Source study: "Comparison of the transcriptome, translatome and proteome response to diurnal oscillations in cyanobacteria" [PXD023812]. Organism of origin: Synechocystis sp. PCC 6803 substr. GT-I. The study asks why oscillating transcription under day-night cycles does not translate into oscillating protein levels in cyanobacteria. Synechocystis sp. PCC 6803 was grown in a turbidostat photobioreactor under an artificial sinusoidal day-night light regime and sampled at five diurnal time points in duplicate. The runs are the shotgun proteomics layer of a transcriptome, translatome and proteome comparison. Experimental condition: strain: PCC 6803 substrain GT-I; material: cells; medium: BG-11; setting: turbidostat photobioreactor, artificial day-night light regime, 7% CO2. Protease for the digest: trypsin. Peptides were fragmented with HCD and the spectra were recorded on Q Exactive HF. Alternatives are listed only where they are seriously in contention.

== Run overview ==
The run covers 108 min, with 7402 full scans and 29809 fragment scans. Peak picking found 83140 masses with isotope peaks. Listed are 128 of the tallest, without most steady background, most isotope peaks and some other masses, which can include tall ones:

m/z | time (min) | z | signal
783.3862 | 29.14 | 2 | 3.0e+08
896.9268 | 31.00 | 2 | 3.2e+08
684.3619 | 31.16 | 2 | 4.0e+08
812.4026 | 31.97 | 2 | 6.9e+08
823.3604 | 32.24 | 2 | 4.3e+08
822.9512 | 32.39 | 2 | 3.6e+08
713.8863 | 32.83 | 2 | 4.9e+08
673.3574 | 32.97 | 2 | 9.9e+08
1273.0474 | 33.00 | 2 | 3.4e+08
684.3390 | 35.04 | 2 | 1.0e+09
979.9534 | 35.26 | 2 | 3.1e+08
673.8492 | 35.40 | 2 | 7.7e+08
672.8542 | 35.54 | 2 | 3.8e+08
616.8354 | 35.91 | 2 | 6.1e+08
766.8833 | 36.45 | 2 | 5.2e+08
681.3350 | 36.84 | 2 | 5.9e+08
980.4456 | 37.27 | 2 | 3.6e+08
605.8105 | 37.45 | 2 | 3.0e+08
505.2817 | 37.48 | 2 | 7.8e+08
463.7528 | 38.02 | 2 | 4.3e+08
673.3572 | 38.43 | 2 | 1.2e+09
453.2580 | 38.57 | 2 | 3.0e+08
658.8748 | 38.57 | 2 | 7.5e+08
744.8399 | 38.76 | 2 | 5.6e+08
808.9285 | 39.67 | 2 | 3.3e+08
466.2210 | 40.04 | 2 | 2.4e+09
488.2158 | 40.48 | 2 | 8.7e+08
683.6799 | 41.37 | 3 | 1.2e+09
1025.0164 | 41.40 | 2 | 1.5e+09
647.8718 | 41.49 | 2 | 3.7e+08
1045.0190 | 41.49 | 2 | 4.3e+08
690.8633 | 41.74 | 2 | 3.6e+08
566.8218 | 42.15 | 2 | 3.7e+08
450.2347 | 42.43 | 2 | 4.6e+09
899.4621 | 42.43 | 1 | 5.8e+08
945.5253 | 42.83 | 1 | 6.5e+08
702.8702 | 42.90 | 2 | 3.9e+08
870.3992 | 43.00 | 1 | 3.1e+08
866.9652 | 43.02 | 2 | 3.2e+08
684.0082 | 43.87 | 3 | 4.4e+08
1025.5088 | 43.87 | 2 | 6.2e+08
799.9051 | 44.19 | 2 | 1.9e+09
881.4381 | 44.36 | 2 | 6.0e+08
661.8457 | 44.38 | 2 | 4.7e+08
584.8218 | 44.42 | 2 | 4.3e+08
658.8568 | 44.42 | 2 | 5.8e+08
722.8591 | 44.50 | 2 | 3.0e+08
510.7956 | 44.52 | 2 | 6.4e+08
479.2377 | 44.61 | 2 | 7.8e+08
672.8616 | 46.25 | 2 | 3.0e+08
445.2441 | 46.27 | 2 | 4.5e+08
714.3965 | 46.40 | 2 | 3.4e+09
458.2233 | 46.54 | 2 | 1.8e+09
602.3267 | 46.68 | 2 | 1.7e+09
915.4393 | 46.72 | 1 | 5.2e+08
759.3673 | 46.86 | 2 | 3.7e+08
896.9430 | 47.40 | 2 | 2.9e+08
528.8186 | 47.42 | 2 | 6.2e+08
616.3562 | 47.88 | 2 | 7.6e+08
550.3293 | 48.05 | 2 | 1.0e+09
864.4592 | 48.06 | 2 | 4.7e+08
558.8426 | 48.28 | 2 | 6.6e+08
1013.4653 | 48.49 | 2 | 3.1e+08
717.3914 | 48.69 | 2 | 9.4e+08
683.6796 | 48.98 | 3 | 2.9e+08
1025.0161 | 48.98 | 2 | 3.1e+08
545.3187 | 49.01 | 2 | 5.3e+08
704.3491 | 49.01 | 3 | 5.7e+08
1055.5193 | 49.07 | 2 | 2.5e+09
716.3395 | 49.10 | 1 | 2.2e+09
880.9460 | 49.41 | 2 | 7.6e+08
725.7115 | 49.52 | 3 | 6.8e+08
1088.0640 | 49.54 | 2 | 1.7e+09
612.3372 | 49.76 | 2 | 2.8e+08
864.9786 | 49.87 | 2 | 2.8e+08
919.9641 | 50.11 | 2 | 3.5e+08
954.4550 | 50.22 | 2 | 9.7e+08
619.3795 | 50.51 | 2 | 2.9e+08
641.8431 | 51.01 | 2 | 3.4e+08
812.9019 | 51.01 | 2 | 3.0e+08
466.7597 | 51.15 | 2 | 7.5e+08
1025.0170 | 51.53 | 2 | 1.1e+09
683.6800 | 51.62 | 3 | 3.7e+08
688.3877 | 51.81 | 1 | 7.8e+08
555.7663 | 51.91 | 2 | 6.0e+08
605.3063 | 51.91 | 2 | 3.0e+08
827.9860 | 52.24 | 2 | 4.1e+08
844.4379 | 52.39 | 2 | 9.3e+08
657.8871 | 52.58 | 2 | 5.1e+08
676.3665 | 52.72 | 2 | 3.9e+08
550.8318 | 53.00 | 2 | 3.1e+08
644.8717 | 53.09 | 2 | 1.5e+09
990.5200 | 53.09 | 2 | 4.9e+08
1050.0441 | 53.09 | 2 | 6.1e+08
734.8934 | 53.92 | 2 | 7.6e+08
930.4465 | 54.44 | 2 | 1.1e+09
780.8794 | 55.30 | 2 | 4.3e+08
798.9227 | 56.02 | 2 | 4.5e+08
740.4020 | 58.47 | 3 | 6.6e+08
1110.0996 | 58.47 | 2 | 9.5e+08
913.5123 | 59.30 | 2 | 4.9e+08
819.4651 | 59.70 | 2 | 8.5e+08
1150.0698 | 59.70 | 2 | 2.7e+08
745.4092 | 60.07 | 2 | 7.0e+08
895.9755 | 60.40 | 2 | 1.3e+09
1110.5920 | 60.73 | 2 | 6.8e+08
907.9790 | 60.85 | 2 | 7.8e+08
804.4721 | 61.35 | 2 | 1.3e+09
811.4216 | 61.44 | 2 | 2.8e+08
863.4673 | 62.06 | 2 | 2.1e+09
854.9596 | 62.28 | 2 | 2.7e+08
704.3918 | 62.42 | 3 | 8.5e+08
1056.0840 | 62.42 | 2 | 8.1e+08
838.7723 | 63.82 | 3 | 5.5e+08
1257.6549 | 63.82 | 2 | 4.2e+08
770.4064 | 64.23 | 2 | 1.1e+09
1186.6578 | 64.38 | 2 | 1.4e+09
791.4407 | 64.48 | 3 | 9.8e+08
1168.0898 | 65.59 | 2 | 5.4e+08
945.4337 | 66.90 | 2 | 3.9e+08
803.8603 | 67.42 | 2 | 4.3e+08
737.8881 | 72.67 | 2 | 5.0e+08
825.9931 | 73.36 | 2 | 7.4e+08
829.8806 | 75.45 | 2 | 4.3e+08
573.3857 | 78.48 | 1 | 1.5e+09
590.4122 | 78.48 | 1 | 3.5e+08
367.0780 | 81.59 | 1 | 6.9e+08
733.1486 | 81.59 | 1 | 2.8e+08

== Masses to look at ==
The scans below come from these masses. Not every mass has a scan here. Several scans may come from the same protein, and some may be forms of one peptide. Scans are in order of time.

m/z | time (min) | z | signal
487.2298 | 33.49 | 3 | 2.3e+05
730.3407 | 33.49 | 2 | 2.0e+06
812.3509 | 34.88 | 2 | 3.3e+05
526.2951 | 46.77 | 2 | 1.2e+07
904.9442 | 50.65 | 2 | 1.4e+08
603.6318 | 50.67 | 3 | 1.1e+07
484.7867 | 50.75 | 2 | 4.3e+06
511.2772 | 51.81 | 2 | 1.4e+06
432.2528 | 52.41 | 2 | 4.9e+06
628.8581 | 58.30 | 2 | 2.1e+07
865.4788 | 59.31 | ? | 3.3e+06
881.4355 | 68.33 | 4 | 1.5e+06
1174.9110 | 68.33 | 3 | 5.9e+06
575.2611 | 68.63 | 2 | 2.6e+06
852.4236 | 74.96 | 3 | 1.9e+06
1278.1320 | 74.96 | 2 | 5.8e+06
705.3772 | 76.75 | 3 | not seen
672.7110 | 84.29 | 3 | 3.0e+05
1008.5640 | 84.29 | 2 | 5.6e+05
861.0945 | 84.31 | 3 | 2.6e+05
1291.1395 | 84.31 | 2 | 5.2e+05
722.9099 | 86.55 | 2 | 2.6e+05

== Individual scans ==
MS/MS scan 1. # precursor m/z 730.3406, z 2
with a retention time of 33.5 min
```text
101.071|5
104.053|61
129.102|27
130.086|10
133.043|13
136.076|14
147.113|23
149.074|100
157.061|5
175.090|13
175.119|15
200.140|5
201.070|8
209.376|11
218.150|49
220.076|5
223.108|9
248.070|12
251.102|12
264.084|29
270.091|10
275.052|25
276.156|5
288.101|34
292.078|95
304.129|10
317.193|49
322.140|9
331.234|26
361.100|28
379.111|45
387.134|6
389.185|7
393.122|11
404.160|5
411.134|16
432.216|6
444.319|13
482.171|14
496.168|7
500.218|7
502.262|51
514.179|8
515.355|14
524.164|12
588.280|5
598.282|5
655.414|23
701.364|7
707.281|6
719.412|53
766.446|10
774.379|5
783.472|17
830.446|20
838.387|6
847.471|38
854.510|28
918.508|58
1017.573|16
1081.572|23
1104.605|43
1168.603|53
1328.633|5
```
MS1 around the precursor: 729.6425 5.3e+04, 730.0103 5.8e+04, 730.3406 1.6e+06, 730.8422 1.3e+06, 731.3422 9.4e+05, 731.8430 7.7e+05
Explained peaks:
* 101.07 = imm(Q)
* 104.05 = imm(M)
* 129.10 = y(1)-H2O
* 130.09 = y(1)-NH3
* 133.04 = imm(C(cam))
* 136.08 = imm(Y)
* 147.11 = y(1)
* 200.14 = y(2)-H2O
* 218.15 = y(2)
* 220.08 = C(cam)S-CO internal
* 223.11 = SY-CO internal
* 248.07 = C(cam)S internal
* 251.10 = SY internal
* 264.08 = a(2)
* 292.08 = b(2)
* 304.13 = SYA-H2O internal
* 322.14 = SYA internal
* 331.23 = y(3)
* 361.10 = b(3)-H2O
* 379.11 = b(3)
* 389.19 = GM(ox)AL internal
* 393.12 = C(cam)SY-H2O internal
* 404.16 = AQGM(ox) internal
* 411.13 = C(cam)SY internal
* 444.32 = y(4)
* 482.17 = C(cam)SYA internal
* 515.36 = y(5)
* 524.16 = b(4)-H2O
* 655.41 = y(7)-CH4SO
* 719.41 = y(7)
* 783.47 = y(8)-CH4SO
* 830.45 = y(8)-NH3
* 847.47 = y(8)
* 854.51 = y(9)-CH4SO
* 918.51 = y(9)
* 1017.57 = y(10)-CH4SO
* 1081.57 = y(10)
* 1104.61 = y(11)-CH4SO
* 1168.60 = y(11)
* 1328.63 = y(12)
Plausible peptides:
- MC(cam)SYAQGM(ox)ALIAK | 99%

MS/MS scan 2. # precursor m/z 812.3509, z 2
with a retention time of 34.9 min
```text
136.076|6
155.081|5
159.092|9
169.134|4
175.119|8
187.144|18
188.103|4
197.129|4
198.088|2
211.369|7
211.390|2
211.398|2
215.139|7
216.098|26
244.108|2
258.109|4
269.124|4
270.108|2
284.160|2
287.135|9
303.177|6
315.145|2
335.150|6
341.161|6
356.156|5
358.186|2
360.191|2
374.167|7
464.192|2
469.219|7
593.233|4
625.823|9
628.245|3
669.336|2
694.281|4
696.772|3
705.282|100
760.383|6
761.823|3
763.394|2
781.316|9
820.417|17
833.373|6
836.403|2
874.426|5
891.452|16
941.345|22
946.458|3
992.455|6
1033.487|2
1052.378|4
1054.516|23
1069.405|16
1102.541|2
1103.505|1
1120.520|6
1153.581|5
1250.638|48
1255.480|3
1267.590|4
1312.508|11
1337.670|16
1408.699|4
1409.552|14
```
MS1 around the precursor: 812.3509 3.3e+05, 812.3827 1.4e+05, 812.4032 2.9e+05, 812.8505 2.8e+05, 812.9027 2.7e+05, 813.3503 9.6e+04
Explained peaks:
* 155.08 = PG internal
* 159.09 = imm(W)
* 175.12 = y(1)
* 187.14 = a(2)
* 197.13 = b(2)-H2O
* 215.14 = b(2)
* 244.11 = GW internal
* 315.15 = WQ internal
* 335.15 = y(2)
* 341.16 = PGW internal
* 464.19 = y(3)
* 469.22 = PGWQ internal
* 593.23 = y(4)
* 628.25 = y(9)²⁺
* 694.28 = y(5)
* 696.77 = y(11)-NH3²⁺
* 705.28 = y(11)²⁺
* 761.82 = y(12)²⁺
* 781.32 = y(6)
* 941.35 = y(7)
* 1052.38 = y(8)-NH3
* 1069.41 = y(8)
* 1255.48 = y(9)
* 1312.51 = y(10)
* 1409.55 = y(11)
Plausible peptides:
- TLPGWQC(cam)STEEC(cam)R | 99%
Probably mixed in: AGEVFSSLGSEEQQR [z=2] - b(3) 258.11, y(2) 303.18, y(7) 833.37, y(8) 946.46, y(9) 1033.49, y(10) 1120.52, y(11) 1267.59

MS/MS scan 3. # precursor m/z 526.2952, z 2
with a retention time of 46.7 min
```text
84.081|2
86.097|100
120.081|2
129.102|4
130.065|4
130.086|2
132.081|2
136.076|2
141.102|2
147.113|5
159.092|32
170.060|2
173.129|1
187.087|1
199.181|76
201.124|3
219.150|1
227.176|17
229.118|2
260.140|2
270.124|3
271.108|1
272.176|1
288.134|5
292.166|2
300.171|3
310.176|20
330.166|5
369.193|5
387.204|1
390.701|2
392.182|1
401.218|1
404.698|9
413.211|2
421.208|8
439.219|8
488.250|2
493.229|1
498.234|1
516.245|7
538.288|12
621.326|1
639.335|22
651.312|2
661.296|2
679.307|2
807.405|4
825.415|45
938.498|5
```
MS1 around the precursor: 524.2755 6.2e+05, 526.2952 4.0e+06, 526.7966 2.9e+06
Explained peaks:
* 84.08 = imm(K-NH3)
* 86.10 = imm(L/I)
* 129.10 = y(1)-H2O
* 130.09 = y(1)-NH3
* 136.08 = imm(Y)
* 147.11 = y(1)
* 159.09 = imm(W)
* 173.13 = TV-CO internal
* 199.18 = a(2)
* 201.12 = TV internal
* 227.18 = b(2)
* 229.12 = VE internal
* 260.14 = WT-CO internal
* 270.12 = WT-H2O internal
* 272.18 = LW-CO internal
* 288.13 = WT internal
* 292.17 = y(2)-H2O
* 300.17 = LW internal
* 310.18 = y(2)
* 330.17 = TVE internal
* 369.19 = WTV-H2O internal
* 387.20 = WTV internal
* 392.18 = VEY internal
* 401.22 = LWT internal
* 404.70 = y(6)-NH3²⁺
* 413.21 = y(6)²⁺
* 421.21 = y(3)-H2O
* 439.22 = y(3)
* 493.23 = TVEY internal
* 516.25 = WTVE internal
* 538.29 = y(4)
* 621.33 = y(5)-H2O
* 639.34 = y(5)
* 807.41 = y(6)-H2O
* 825.42 = y(6)
* 938.50 = y(7)
Plausible peptides:
- LLWTVEYK | 99%

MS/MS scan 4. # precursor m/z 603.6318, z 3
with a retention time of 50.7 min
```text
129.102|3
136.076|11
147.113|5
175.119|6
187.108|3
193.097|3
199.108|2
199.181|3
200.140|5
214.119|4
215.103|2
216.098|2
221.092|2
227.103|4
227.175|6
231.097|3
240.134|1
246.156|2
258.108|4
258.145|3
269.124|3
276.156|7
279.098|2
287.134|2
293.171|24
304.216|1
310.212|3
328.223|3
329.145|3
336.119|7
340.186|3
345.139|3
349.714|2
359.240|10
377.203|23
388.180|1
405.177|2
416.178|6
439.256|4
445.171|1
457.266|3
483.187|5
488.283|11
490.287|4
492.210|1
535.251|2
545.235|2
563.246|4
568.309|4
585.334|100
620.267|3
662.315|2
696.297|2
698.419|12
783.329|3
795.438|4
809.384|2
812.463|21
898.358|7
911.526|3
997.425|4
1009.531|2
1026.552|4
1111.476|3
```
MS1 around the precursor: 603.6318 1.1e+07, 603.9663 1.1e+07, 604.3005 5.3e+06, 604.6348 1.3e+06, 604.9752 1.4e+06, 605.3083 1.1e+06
Explained peaks:
* 136.08 = imm(Y)
* 175.12 = y(1)
* 187.11 = DV-CO internal
* 193.10 = GY-CO internal
* 199.11 = PE-CO internal
* 214.12 = VN internal
* 215.10 = DV internal
* 216.10 = SQ internal
* 221.09 = GY internal
* 227.10 = PE internal
* 246.16 = y(2)
* 258.11 = QE internal
* 269.12 = b(3)-H2O
* 279.10 = YD internal
* 287.13 = b(3)
* 293.17 = y(5)²⁺
* 329.15 = DVN internal
* 336.12 = GYD internal
* 340.19 = LPE internal
* 345.14 = SQE internal
* 349.71 = y(6)²⁺
* 359.24 = y(3)
* 388.18 = a(4)
* 405.18 = QEF internal
* 416.18 = b(4)
* 483.19 = FGYD internal
* 488.28 = y(4)
* 492.21 = SQEF internal
* 535.25 = a(5)
* 545.24 = b(5)-H2O
* 563.25 = b(5)
* 568.31 = y(5)-NH3
* 585.33 = y(5)
* 620.27 = b(6)
* 698.42 = y(6)
* 783.33 = b(7)
* 795.44 = y(7)-NH3
* 812.46 = y(7)
* 898.36 = b(8)
* 911.53 = y(8)
* 997.43 = b(9)
* 1009.53 = y(9)-NH3
* 1026.55 = y(9)
* 1111.48 = b(10)
Plausible peptides:
- ASQEFGYDVNLPEIAR | 99%

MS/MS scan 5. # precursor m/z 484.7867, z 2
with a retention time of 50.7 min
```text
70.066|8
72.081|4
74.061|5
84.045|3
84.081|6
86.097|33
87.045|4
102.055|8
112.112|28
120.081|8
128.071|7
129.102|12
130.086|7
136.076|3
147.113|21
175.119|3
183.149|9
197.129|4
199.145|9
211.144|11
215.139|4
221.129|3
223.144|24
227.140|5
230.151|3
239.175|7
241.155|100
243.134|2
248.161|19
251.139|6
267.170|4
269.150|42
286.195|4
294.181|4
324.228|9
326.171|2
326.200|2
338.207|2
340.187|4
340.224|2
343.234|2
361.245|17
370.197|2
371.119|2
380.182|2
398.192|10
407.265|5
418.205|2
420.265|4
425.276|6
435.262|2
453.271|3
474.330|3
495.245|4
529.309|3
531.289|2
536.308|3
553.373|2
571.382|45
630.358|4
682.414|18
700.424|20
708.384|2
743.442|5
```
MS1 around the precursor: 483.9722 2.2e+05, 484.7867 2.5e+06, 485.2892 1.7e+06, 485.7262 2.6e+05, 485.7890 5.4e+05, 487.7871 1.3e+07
Explained peaks:
* 70.07 = imm(P)
* 74.06 = imm(T)
* 84.05 = imm(E-H2O)
* 84.08 = imm(K-NH3)
* 86.10 = imm(L/I)
* 102.06 = imm(E)
* 128.07 = a(1)
* 129.10 = y(1)-H2O
* 130.09 = y(1)-NH3
* 147.11 = y(1)
* 183.15 = PI-CO internal
* 197.13 = LT-H2O internal
* 211.14 = PI internal
* 215.14 = LT internal
* 230.15 = y(2)-H2O
* 241.16 = a(2)
* 243.13 = LE internal
* 248.16 = y(2)
* 251.14 = b(2)-H2O
* 269.15 = b(2)
* 286.20 = y(5)²⁺
* 324.23 = PIL internal
* 340.19 = LEP internal
* 343.23 = y(3)-H2O
* 361.25 = y(3)
* 370.20 = a(3)
* 380.18 = b(3)-H2O
* 398.19 = b(3)
* 425.28 = PILT internal
* 453.27 = LEPI internal
* 474.33 = y(4)
* 495.25 = b(4)
* 553.37 = y(5)-H2O
* 571.38 = y(5)
* 682.41 = y(6)-H2O
* 700.42 = y(6)
Plausible peptides:
- (+26)-ELEPILTK | 75%

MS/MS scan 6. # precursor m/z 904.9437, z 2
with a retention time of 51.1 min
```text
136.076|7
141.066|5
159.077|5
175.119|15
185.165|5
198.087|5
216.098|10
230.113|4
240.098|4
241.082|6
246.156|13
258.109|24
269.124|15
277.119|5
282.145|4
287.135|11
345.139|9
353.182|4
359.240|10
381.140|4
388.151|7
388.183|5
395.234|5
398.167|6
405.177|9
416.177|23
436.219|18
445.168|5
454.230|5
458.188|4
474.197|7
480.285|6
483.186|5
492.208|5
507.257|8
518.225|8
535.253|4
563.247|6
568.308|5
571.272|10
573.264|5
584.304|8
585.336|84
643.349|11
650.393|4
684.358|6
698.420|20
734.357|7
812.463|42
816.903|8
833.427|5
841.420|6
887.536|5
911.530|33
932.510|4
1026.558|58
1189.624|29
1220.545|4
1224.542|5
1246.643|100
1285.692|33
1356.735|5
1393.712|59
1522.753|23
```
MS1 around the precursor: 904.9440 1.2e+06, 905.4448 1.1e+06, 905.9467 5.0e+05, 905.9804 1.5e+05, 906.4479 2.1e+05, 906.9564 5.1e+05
Same neutral mass as scan 4, at another charge and at about the same time. The peaks in common include scan 4's y(1), y(2), y(3), y(5), y(6), y(7), y(8) and y(9).
Explained peaks:
* 136.08 = imm(Y)
* 141.07 = b(2)-H2O
* 159.08 = b(2)
* 175.12 = y(1)
* 198.09 = SQ-H2O internal
* 216.10 = SQ internal
* 230.11 = QE-CO internal
* 240.10 = QE-H2O internal
* 246.16 = y(2)
* 258.11 = QE internal
* 269.12 = b(3)-H2O
* 277.12 = EF internal
* 287.14 = b(3)
* 345.14 = SQE internal
* 359.24 = y(3)
* 388.18 = a(4)
* 398.17 = b(4)-H2O
* 405.18 = QEF internal
* 416.18 = b(4)
* 454.23 = NLPE internal
* 483.19 = FGYD internal
* 492.21 = SQEF internal
* 535.25 = a(5)
* 563.25 = b(5)
* 568.31 = y(5)-NH3
* 585.34 = y(5)
* 698.42 = y(6)
* 812.46 = y(7)
* 816.90 = y(14)-H2O²⁺
* 911.53 = y(8)
* 1026.56 = y(9)
* 1189.62 = y(10)
* 1224.54 = b(11)
* 1246.64 = y(11)
* 1393.71 = y(12)
* 1522.75 = y(13)
Plausible peptides:
- ASQEFGYDVNLPEIAR | 99%

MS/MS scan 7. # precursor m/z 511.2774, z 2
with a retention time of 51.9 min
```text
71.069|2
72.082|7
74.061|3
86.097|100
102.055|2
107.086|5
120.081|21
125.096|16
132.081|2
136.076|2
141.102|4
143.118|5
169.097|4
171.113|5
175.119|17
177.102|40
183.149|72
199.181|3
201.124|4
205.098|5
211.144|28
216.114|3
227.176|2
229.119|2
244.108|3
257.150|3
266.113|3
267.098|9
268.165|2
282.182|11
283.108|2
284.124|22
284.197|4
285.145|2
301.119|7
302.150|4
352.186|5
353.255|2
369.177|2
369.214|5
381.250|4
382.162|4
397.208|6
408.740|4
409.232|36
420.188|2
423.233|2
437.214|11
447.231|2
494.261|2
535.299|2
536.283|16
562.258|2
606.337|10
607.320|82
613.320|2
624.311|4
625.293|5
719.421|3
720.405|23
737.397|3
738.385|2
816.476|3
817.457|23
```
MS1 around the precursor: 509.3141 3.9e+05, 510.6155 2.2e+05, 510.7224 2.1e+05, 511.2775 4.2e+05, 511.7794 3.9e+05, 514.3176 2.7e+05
Explained peaks:
* 72.08 = imm(V)
* 86.10 = imm(L/I)
* 120.08 = imm(F)
* 143.12 = AV-CO internal
* 171.11 = AV internal
* 175.12 = y(1)
* 177.10 = a(2)
* 183.15 = PI-CO internal
* 205.10 = b(2)
* 211.14 = PI internal
* 282.18 = PIA internal
* 284.20 = IAV internal
* 302.15 = b(3)
* 381.25 = PIAV internal
* 409.23 = y(7)²⁺
* 420.19 = y(3)-NH3
* 437.21 = y(3)
* 536.28 = y(4)
* 607.32 = y(5)
* 720.41 = y(6)
* 817.46 = y(7)
Plausible peptides:
- GFPIAVFN(deam)R | 98%

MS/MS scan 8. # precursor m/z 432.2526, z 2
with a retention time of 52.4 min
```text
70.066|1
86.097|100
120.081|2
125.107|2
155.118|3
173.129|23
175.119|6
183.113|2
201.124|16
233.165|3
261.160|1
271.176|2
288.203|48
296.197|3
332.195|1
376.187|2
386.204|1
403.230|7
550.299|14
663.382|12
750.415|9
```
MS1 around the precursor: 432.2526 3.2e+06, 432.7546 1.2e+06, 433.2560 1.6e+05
Explained peaks:
* 86.10 = imm(L/I)
* 120.08 = imm(F)
* 173.13 = a(2)
* 175.12 = y(1)
* 183.11 = b(2)-H2O
* 201.12 = b(2)
* 233.17 = LF-CO internal
* 261.16 = LF internal
* 271.18 = y(2)-NH3
* 288.20 = y(2)
* 296.20 = b(3)-H2O
* 332.20 = y(5)²⁺
* 376.19 = LFD internal
* 386.20 = y(3)-NH3
* 403.23 = y(3)
* 550.30 = y(4)
* 663.38 = y(5)
* 750.42 = y(6)
Plausible peptides:
- LSLFDIR | 99%

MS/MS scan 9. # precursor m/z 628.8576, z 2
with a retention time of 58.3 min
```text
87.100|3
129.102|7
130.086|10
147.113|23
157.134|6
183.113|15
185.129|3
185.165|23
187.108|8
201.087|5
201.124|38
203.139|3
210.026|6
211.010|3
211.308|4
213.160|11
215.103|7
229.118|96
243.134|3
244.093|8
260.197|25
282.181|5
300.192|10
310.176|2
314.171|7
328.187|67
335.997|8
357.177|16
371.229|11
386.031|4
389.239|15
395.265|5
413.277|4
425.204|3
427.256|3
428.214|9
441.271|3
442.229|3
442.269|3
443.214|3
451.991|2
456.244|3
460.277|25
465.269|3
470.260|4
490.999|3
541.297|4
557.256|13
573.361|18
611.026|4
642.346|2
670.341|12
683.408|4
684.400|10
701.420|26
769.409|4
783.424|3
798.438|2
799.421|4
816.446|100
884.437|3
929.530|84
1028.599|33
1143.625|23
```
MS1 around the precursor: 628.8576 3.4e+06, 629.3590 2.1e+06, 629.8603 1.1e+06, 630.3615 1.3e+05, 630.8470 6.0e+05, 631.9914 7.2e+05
Explained peaks:
* 129.10 = y(1)-H2O
* 130.09 = y(1)-NH3
* 147.11 = y(1)
* 157.13 = LA-CO internal
* 185.13 = LA internal
* 185.17 = VL-CO internal
* 187.11 = DV-CO internal
* 201.09 = AE internal
* 201.12 = a(2)
* 213.16 = VL internal
* 215.10 = DV internal
* 229.12 = b(2)
* 243.13 = EI internal
* 244.09 = DQ internal
* 260.20 = y(2)
* 300.19 = a(3)
* 310.18 = b(3)-H2O
* 314.17 = LAE internal
* 328.19 = b(3)
* 357.18 = LDQ internal
* 371.23 = y(3)-H2O
* 389.24 = y(3)
* 413.28 = a(4)
* 427.26 = LAEI internal
* 428.21 = DQLA internal
* 441.27 = b(4)
* 442.23 = QLAE internal
* 442.27 = y(4)-H2O
* 443.21 = DVLD internal
* 456.24 = VLDQ internal
* 460.28 = y(4)
* 465.27 = y(8)²⁺
* 470.26 = LDQL internal
* 573.36 = y(5)
* 683.41 = y(6)-H2O
* 701.42 = y(6)
* 798.44 = y(7)-H2O
* 799.42 = y(7)-NH3
* 816.45 = y(7)
* 929.53 = y(8)
* 1028.60 = y(9)
* 1143.63 = y(10)
Plausible peptides:
- LDVLDQLAEIK | 99%

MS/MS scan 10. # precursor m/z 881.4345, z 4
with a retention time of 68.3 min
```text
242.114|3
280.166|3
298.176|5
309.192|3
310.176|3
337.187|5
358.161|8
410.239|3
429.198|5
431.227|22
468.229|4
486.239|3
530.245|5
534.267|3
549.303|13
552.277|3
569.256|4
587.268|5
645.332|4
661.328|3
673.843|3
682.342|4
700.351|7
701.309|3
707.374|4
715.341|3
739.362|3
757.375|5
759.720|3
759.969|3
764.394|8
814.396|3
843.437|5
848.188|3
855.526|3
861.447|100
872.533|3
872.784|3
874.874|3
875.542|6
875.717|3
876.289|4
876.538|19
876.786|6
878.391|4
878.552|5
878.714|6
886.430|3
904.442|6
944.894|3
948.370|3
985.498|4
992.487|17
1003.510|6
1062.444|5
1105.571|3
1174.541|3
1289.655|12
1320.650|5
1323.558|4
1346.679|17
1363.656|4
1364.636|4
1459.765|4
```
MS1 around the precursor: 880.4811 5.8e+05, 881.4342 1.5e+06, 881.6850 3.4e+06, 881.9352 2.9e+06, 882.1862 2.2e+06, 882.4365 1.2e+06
Explained peaks:
* 242.11 = GPS internal
* 280.17 = PSL-H2O internal
* 298.18 = PSL internal
* 310.18 = y(2)
* 358.16 = b(3)
* 429.20 = b(4)
* 431.23 = y(9)²⁺
* 530.25 = b(5)
* 549.30 = y(5)
* 569.26 = b(6)-H2O
* 587.27 = b(6)
* 645.33 = y(13)²⁺
* 673.84 = y(14)²⁺
* 682.34 = b(7)-H2O
* 700.35 = b(7)
* 707.37 = y(7)
* 739.36 = b(8)-H2O
* 757.38 = b(8)
* 764.39 = y(8)
* 843.44 = y(9)-H2O
* 861.45 = y(9)
* 886.43 = b(9)-H2O
* 904.44 = b(9)
* 985.50 = b(10)-H2O
* 992.49 = y(10)
* 1003.51 = b(10)
* 1105.57 = y(11)
* 1289.66 = y(13)
* 1346.68 = y(14)
* 1363.66 = b(14)
* 1459.77 = y(15)
Plausible peptides:
- DLEATGLGFVGM(ox)GVSGGEEGALLGPSLMPGGTPAAYK | 99%

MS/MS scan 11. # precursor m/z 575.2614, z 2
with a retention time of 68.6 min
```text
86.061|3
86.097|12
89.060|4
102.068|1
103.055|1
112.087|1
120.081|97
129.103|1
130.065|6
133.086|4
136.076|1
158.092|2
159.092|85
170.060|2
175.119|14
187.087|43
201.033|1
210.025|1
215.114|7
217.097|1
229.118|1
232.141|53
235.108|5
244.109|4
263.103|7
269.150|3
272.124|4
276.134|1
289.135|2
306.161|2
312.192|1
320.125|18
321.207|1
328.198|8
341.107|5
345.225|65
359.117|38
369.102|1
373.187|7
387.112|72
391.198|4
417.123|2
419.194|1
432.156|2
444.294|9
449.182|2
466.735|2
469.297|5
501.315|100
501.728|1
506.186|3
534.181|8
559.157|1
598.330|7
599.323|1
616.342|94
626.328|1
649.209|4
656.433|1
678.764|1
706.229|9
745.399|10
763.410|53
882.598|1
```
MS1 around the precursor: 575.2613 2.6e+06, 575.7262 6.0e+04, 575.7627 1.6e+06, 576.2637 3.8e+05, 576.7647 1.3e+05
Explained peaks:
* 86.10 = imm(L/I)
* 112.09 = imm(R-NH3)
* 120.08 = imm(F)
* 158.09 = y(1)-NH3
* 159.09 = imm(W)
* 175.12 = y(1)
* 201.03 = b(2)
* 215.11 = y(2)-NH3
* 232.14 = y(2)
* 235.11 = FD-CO internal
* 244.11 = GW internal
* 263.10 = FD internal
* 272.12 = DGV internal
* 320.13 = FDG internal
* 328.20 = y(3)-NH3
* 345.23 = y(3)
* 359.12 = a(3)
* 369.10 = b(3)-H2O
* 387.11 = b(3)
* 419.19 = FDGV internal
* 444.29 = y(4)
* 449.18 = WFD internal
* 466.74 = y(8)-NH3²⁺
* 501.32 = y(5)
* 506.19 = a(4)
* 534.18 = b(4)
* 598.33 = y(6)-H2O
* 616.34 = y(6)
* 649.21 = b(5)
* 706.23 = b(6)
* 745.40 = y(7)-H2O
* 763.41 = y(7)
Plausible peptides:
- C(pyrocam)GWFDGVIGR | 75%

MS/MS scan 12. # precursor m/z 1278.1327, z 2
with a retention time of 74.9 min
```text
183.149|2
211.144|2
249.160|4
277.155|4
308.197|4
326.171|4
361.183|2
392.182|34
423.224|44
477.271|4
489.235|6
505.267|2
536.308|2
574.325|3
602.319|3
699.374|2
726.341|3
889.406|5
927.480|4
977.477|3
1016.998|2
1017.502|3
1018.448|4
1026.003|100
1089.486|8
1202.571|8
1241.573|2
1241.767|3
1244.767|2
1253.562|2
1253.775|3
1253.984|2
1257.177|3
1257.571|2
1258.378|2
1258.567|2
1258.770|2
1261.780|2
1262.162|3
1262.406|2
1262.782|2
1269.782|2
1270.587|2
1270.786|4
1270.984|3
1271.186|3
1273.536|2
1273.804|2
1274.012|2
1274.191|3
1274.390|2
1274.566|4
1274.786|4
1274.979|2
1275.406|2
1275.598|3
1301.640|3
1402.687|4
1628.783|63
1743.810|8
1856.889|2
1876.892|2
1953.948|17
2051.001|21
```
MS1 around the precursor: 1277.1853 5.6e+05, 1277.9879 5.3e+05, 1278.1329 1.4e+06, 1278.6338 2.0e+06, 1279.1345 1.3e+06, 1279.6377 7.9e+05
Explained peaks:
* 183.15 = LP-CO internal
* 211.14 = LP internal
* 249.16 = a(2)
* 277.16 = b(2)
* 308.20 = LPP internal
* 326.17 = DLP internal
* 361.18 = y(3)
* 392.18 = b(3)
* 423.22 = DLPP internal
* 477.27 = a(4)
* 489.24 = YDLP internal
* 505.27 = b(4)
* 574.33 = a(5)
* 602.32 = b(5)
* 699.37 = b(6)
* 726.34 = y(6)
* 889.41 = y(7)
* 927.48 = b(8)
* 977.48 = y(17)²⁺
* 1017.00 = y(18)-H2O²⁺
* 1017.50 = y(18)-H2O²⁺ isotope
* 1018.45 = y(8)
* 1026.00 = y(18)²⁺
* 1089.49 = y(9)
* 1202.57 = y(10)
* 1301.64 = y(11)
* 1402.69 = y(12)
* 1628.78 = y(14)
* 1743.81 = y(15)
* 1856.89 = y(16)
* 1953.95 = y(17)
* 2051.00 = y(18)
Plausible peptides:
- LYDLPPLDPETVIAEYTTYADR | 99%

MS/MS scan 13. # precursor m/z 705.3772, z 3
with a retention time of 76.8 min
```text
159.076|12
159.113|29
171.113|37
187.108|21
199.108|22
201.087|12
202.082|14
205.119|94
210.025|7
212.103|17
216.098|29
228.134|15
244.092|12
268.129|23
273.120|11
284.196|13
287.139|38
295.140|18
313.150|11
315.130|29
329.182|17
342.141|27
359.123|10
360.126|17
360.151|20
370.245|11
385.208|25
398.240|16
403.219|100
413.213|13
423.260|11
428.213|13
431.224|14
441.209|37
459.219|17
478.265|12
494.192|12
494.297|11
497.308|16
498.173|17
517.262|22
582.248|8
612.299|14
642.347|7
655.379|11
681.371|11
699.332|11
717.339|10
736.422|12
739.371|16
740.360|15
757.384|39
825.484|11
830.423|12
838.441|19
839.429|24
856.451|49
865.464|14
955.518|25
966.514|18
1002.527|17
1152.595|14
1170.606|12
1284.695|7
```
Explained peaks:
* 159.08 = b(2)
* 171.11 = GL internal
* 187.11 = y(2)-H2O
* 199.11 = PT internal
* 201.09 = AE internal
* 202.08 = SN internal
* 205.12 = y(2)
* 212.10 = NP internal
* 216.10 = SQ internal
* 228.13 = GLG internal
* 244.09 = EN internal
* 273.12 = b(3)
* 295.14 = NPT-H2O internal
* 313.15 = NPT internal
* 315.13 = AEN internal
* 329.18 = SQL internal
* 342.14 = b(4)-H2O
* 360.15 = b(4)
* 385.21 = y(4)-H2O
* 403.22 = y(4)
* 428.21 = LAEN internal
* 431.22 = a(5)
* 441.21 = b(5)-H2O
* 459.22 = b(5)
* 517.26 = y(5)
* 612.30 = b(7)-NH3
* 699.33 = y(7)-H2O
* 717.34 = y(7)
* 739.37 = b(9)-H2O
* 740.36 = b(9)-NH3
* 757.38 = b(9)
* 830.42 = y(8)
* 838.44 = b(10)-H2O
* 839.43 = b(10)-NH3
* 856.45 = b(10)
* 955.52 = b(11)
* 1152.60 = b(13)-H2O
* 1170.61 = b(13)
Plausible peptides:
- ASNSVGLGAVVSQLLAENPTSV selected as M+1 | 99%

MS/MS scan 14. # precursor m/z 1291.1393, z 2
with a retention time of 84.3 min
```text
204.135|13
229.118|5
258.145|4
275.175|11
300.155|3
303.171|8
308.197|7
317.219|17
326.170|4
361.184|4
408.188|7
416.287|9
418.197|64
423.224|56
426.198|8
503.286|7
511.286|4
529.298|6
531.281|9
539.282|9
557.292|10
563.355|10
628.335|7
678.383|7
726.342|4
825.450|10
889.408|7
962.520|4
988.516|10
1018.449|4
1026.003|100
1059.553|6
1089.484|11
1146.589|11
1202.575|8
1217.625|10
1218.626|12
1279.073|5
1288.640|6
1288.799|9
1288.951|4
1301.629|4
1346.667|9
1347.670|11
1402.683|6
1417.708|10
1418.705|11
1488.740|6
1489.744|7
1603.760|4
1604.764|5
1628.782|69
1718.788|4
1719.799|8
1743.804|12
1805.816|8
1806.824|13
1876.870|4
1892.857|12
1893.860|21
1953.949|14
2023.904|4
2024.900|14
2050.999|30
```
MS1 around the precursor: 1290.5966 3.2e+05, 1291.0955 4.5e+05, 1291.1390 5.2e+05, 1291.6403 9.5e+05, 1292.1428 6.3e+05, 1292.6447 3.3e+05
Compared with scan 12, this peptide measures about 26.01 Da heavier. Shared peaks include that scan's y(10), y(11), y(12), y(14), y(15), y(17), y(18) and y(18)²⁺. Moved by the same mass: scan 12's b(2) to 303.17, b(3) to 418.20, b(4) to 531.28, b(5) to 628.34.
Explained peaks:
* 229.12 = DL internal
* 275.18 = a(2)
* 303.17 = b(2)
* 308.20 = LPP internal
* 326.17 = DLP internal
* 361.18 = y(3)
* 418.20 = b(3)
* 423.22 = DLPP internal
* 503.29 = a(4)
* 531.28 = b(4)
* 628.34 = b(5)
* 726.34 = y(6)
* 889.41 = y(7)
* 1018.45 = y(8)
* 1026.00 = y(18)²⁺
* 1089.48 = y(9)
* 1202.58 = y(10)
* 1301.63 = y(11)
* 1402.68 = y(12)
* 1628.78 = y(14)
* 1743.80 = y(15)
* 1953.95 = y(17)
* 2051.00 = y(18)
Plausible peptides:
- (+26)-LYDLPPLDPETVIAEYTTYADR | 90%

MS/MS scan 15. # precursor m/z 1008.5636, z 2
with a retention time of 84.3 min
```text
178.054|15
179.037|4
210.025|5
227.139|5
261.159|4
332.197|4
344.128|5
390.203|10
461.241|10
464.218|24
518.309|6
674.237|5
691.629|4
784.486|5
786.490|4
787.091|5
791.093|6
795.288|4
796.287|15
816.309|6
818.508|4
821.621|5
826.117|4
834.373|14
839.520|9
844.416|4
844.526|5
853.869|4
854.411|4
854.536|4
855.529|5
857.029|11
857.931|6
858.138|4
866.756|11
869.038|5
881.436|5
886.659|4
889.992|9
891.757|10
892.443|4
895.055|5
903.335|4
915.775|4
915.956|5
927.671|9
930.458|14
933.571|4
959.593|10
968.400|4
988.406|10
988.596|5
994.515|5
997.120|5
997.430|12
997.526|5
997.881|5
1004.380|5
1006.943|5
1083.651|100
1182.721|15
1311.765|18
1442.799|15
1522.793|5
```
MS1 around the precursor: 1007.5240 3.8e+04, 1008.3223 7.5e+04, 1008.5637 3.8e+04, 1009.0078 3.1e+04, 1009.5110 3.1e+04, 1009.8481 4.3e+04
Explained peaks:
* 261.16 = b(2)
* 332.20 = b(3)
* 461.24 = b(4)
* 1083.65 = y(11)
* 1182.72 = y(12)
* 1311.77 = y(13)
* 1442.80 = y(14)
Plausible peptides:
- FLAELMEVPIAIVSLGASR | 90%

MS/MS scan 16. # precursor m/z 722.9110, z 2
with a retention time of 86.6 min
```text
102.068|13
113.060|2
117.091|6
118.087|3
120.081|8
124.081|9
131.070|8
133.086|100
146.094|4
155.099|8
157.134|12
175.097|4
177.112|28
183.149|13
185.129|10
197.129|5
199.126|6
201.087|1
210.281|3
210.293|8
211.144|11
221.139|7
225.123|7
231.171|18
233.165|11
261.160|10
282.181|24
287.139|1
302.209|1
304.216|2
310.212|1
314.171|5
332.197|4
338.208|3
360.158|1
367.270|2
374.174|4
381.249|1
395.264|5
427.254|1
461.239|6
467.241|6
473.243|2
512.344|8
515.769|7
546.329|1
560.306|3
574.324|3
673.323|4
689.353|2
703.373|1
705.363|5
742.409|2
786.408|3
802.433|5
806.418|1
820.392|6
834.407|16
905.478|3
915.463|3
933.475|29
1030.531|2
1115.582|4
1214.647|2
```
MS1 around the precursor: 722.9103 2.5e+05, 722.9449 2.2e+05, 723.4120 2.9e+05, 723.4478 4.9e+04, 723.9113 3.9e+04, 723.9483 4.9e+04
Relative to scan 15, this peptide measures about 571.31 Da lighter. Shared peaks include scan 15's b(2), b(3) and b(4). Moved by the same mass: that scan's y(11) to 512.34 (y(5) here).
Explained peaks:
* 118.09 = y(1)
* 120.08 = imm(F)
* 231.17 = y(2)
* 233.17 = a(2)
* 261.16 = b(2)
* 282.18 = PIA internal
* 302.21 = y(3)
* 310.21 = VPI internal
* 314.17 = LAE internal
* 332.20 = b(3)
* 360.16 = MEV internal
* 374.17 = ELM internal
* 381.25 = VPIA internal
* 395.26 = PIAI internal
* 427.25 = LAEL internal
* 461.24 = b(4)
* 473.24 = LMEV internal
* 512.34 = y(5)
* 546.33 = a(5)
* 574.32 = b(5)
* 705.36 = b(6)
* 806.42 = a(7)
* 834.41 = b(7)
* 905.48 = a(8)
* 915.46 = b(8)-H2O
* 933.48 = b(8)
* 1030.53 = b(9)
* 1214.65 = b(11)
Plausible peptides:
- FLAELMEVPIAIV | 99%

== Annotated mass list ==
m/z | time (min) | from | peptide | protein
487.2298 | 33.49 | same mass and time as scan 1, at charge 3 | MC(cam)SYAQGM(ox)ALIAK | gnd
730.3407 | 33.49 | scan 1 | MC(cam)SYAQGM(ox)ALIAK | gnd
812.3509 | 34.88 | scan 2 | TLPGWQC(cam)STEEC(cam)R | purA
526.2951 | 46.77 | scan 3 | LLWTVEYK | purA
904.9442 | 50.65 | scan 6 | ASQEFGYDVNLPEIAR | gnd
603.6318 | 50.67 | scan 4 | ASQEFGYDVNLPEIAR | gnd
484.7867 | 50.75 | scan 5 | (+26)-ELEPILTK (uncertain) | gnd, if the peptide is right
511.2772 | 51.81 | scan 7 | GFPIAVFN(deam)R | gnd
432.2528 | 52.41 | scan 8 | LSLFDIR | murF
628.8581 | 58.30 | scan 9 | LDVLDQLAEIK | purA
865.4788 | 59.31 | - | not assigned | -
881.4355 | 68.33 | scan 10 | DLEATGLGFVGM(ox)GVSGGEEGALLGPSLMPGGTPAAYK | gnd
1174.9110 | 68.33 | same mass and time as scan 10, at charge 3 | DLEATGLGFVGM(ox)GVSGGEEGALLGPSLMPGGTPAAYK | gnd
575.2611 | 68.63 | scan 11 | C(pyrocam)GWFDGVIGR (uncertain) | purA, if the peptide is right
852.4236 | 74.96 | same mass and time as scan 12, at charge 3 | LYDLPPLDPETVIAEYTTYADR | purA
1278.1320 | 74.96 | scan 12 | LYDLPPLDPETVIAEYTTYADR | purA
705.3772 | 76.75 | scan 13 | ASNSVGLGAVVSQLLAENPTSV selected as M+1 | murF
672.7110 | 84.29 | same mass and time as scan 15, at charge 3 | FLAELMEVPIAIVSLGASR | purA
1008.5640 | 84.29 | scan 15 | FLAELMEVPIAIVSLGASR | purA
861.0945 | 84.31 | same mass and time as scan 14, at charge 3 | (+26)-LYDLPPLDPETVIAEYTTYADR | purA
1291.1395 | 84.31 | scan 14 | (+26)-LYDLPPLDPETVIAEYTTYADR | purA
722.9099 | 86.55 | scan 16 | FLAELMEVPIAIV | purA

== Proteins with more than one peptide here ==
- Scans 1, 4, 6, 7 and 10: 4 peptides of 6-phosphogluconate dehydrogenase, decarboxylating (gnd, P52208). These scans cover residues 33-41, 122-158 and 342-370 of its 482 residues. Scan 5 may belong here too.
- Scans 2, 3, 9, 12, 14, 15 and 16: 6 peptides of Adenylosuccinate synthetase (purA, P73290). These scans cover residues 161-168, 175-196, 332-342, 373-385 and 400-418 of its 444 residues. Scan 11 may belong here too.
- Scans 8 and 13: 2 peptides of UDP-N-acetylmuramoyl-tripeptide--D-alanyl-D-alanine ligase (murF, P45450). These scans cover residues 5-11 and 433-454 of its 454 residues.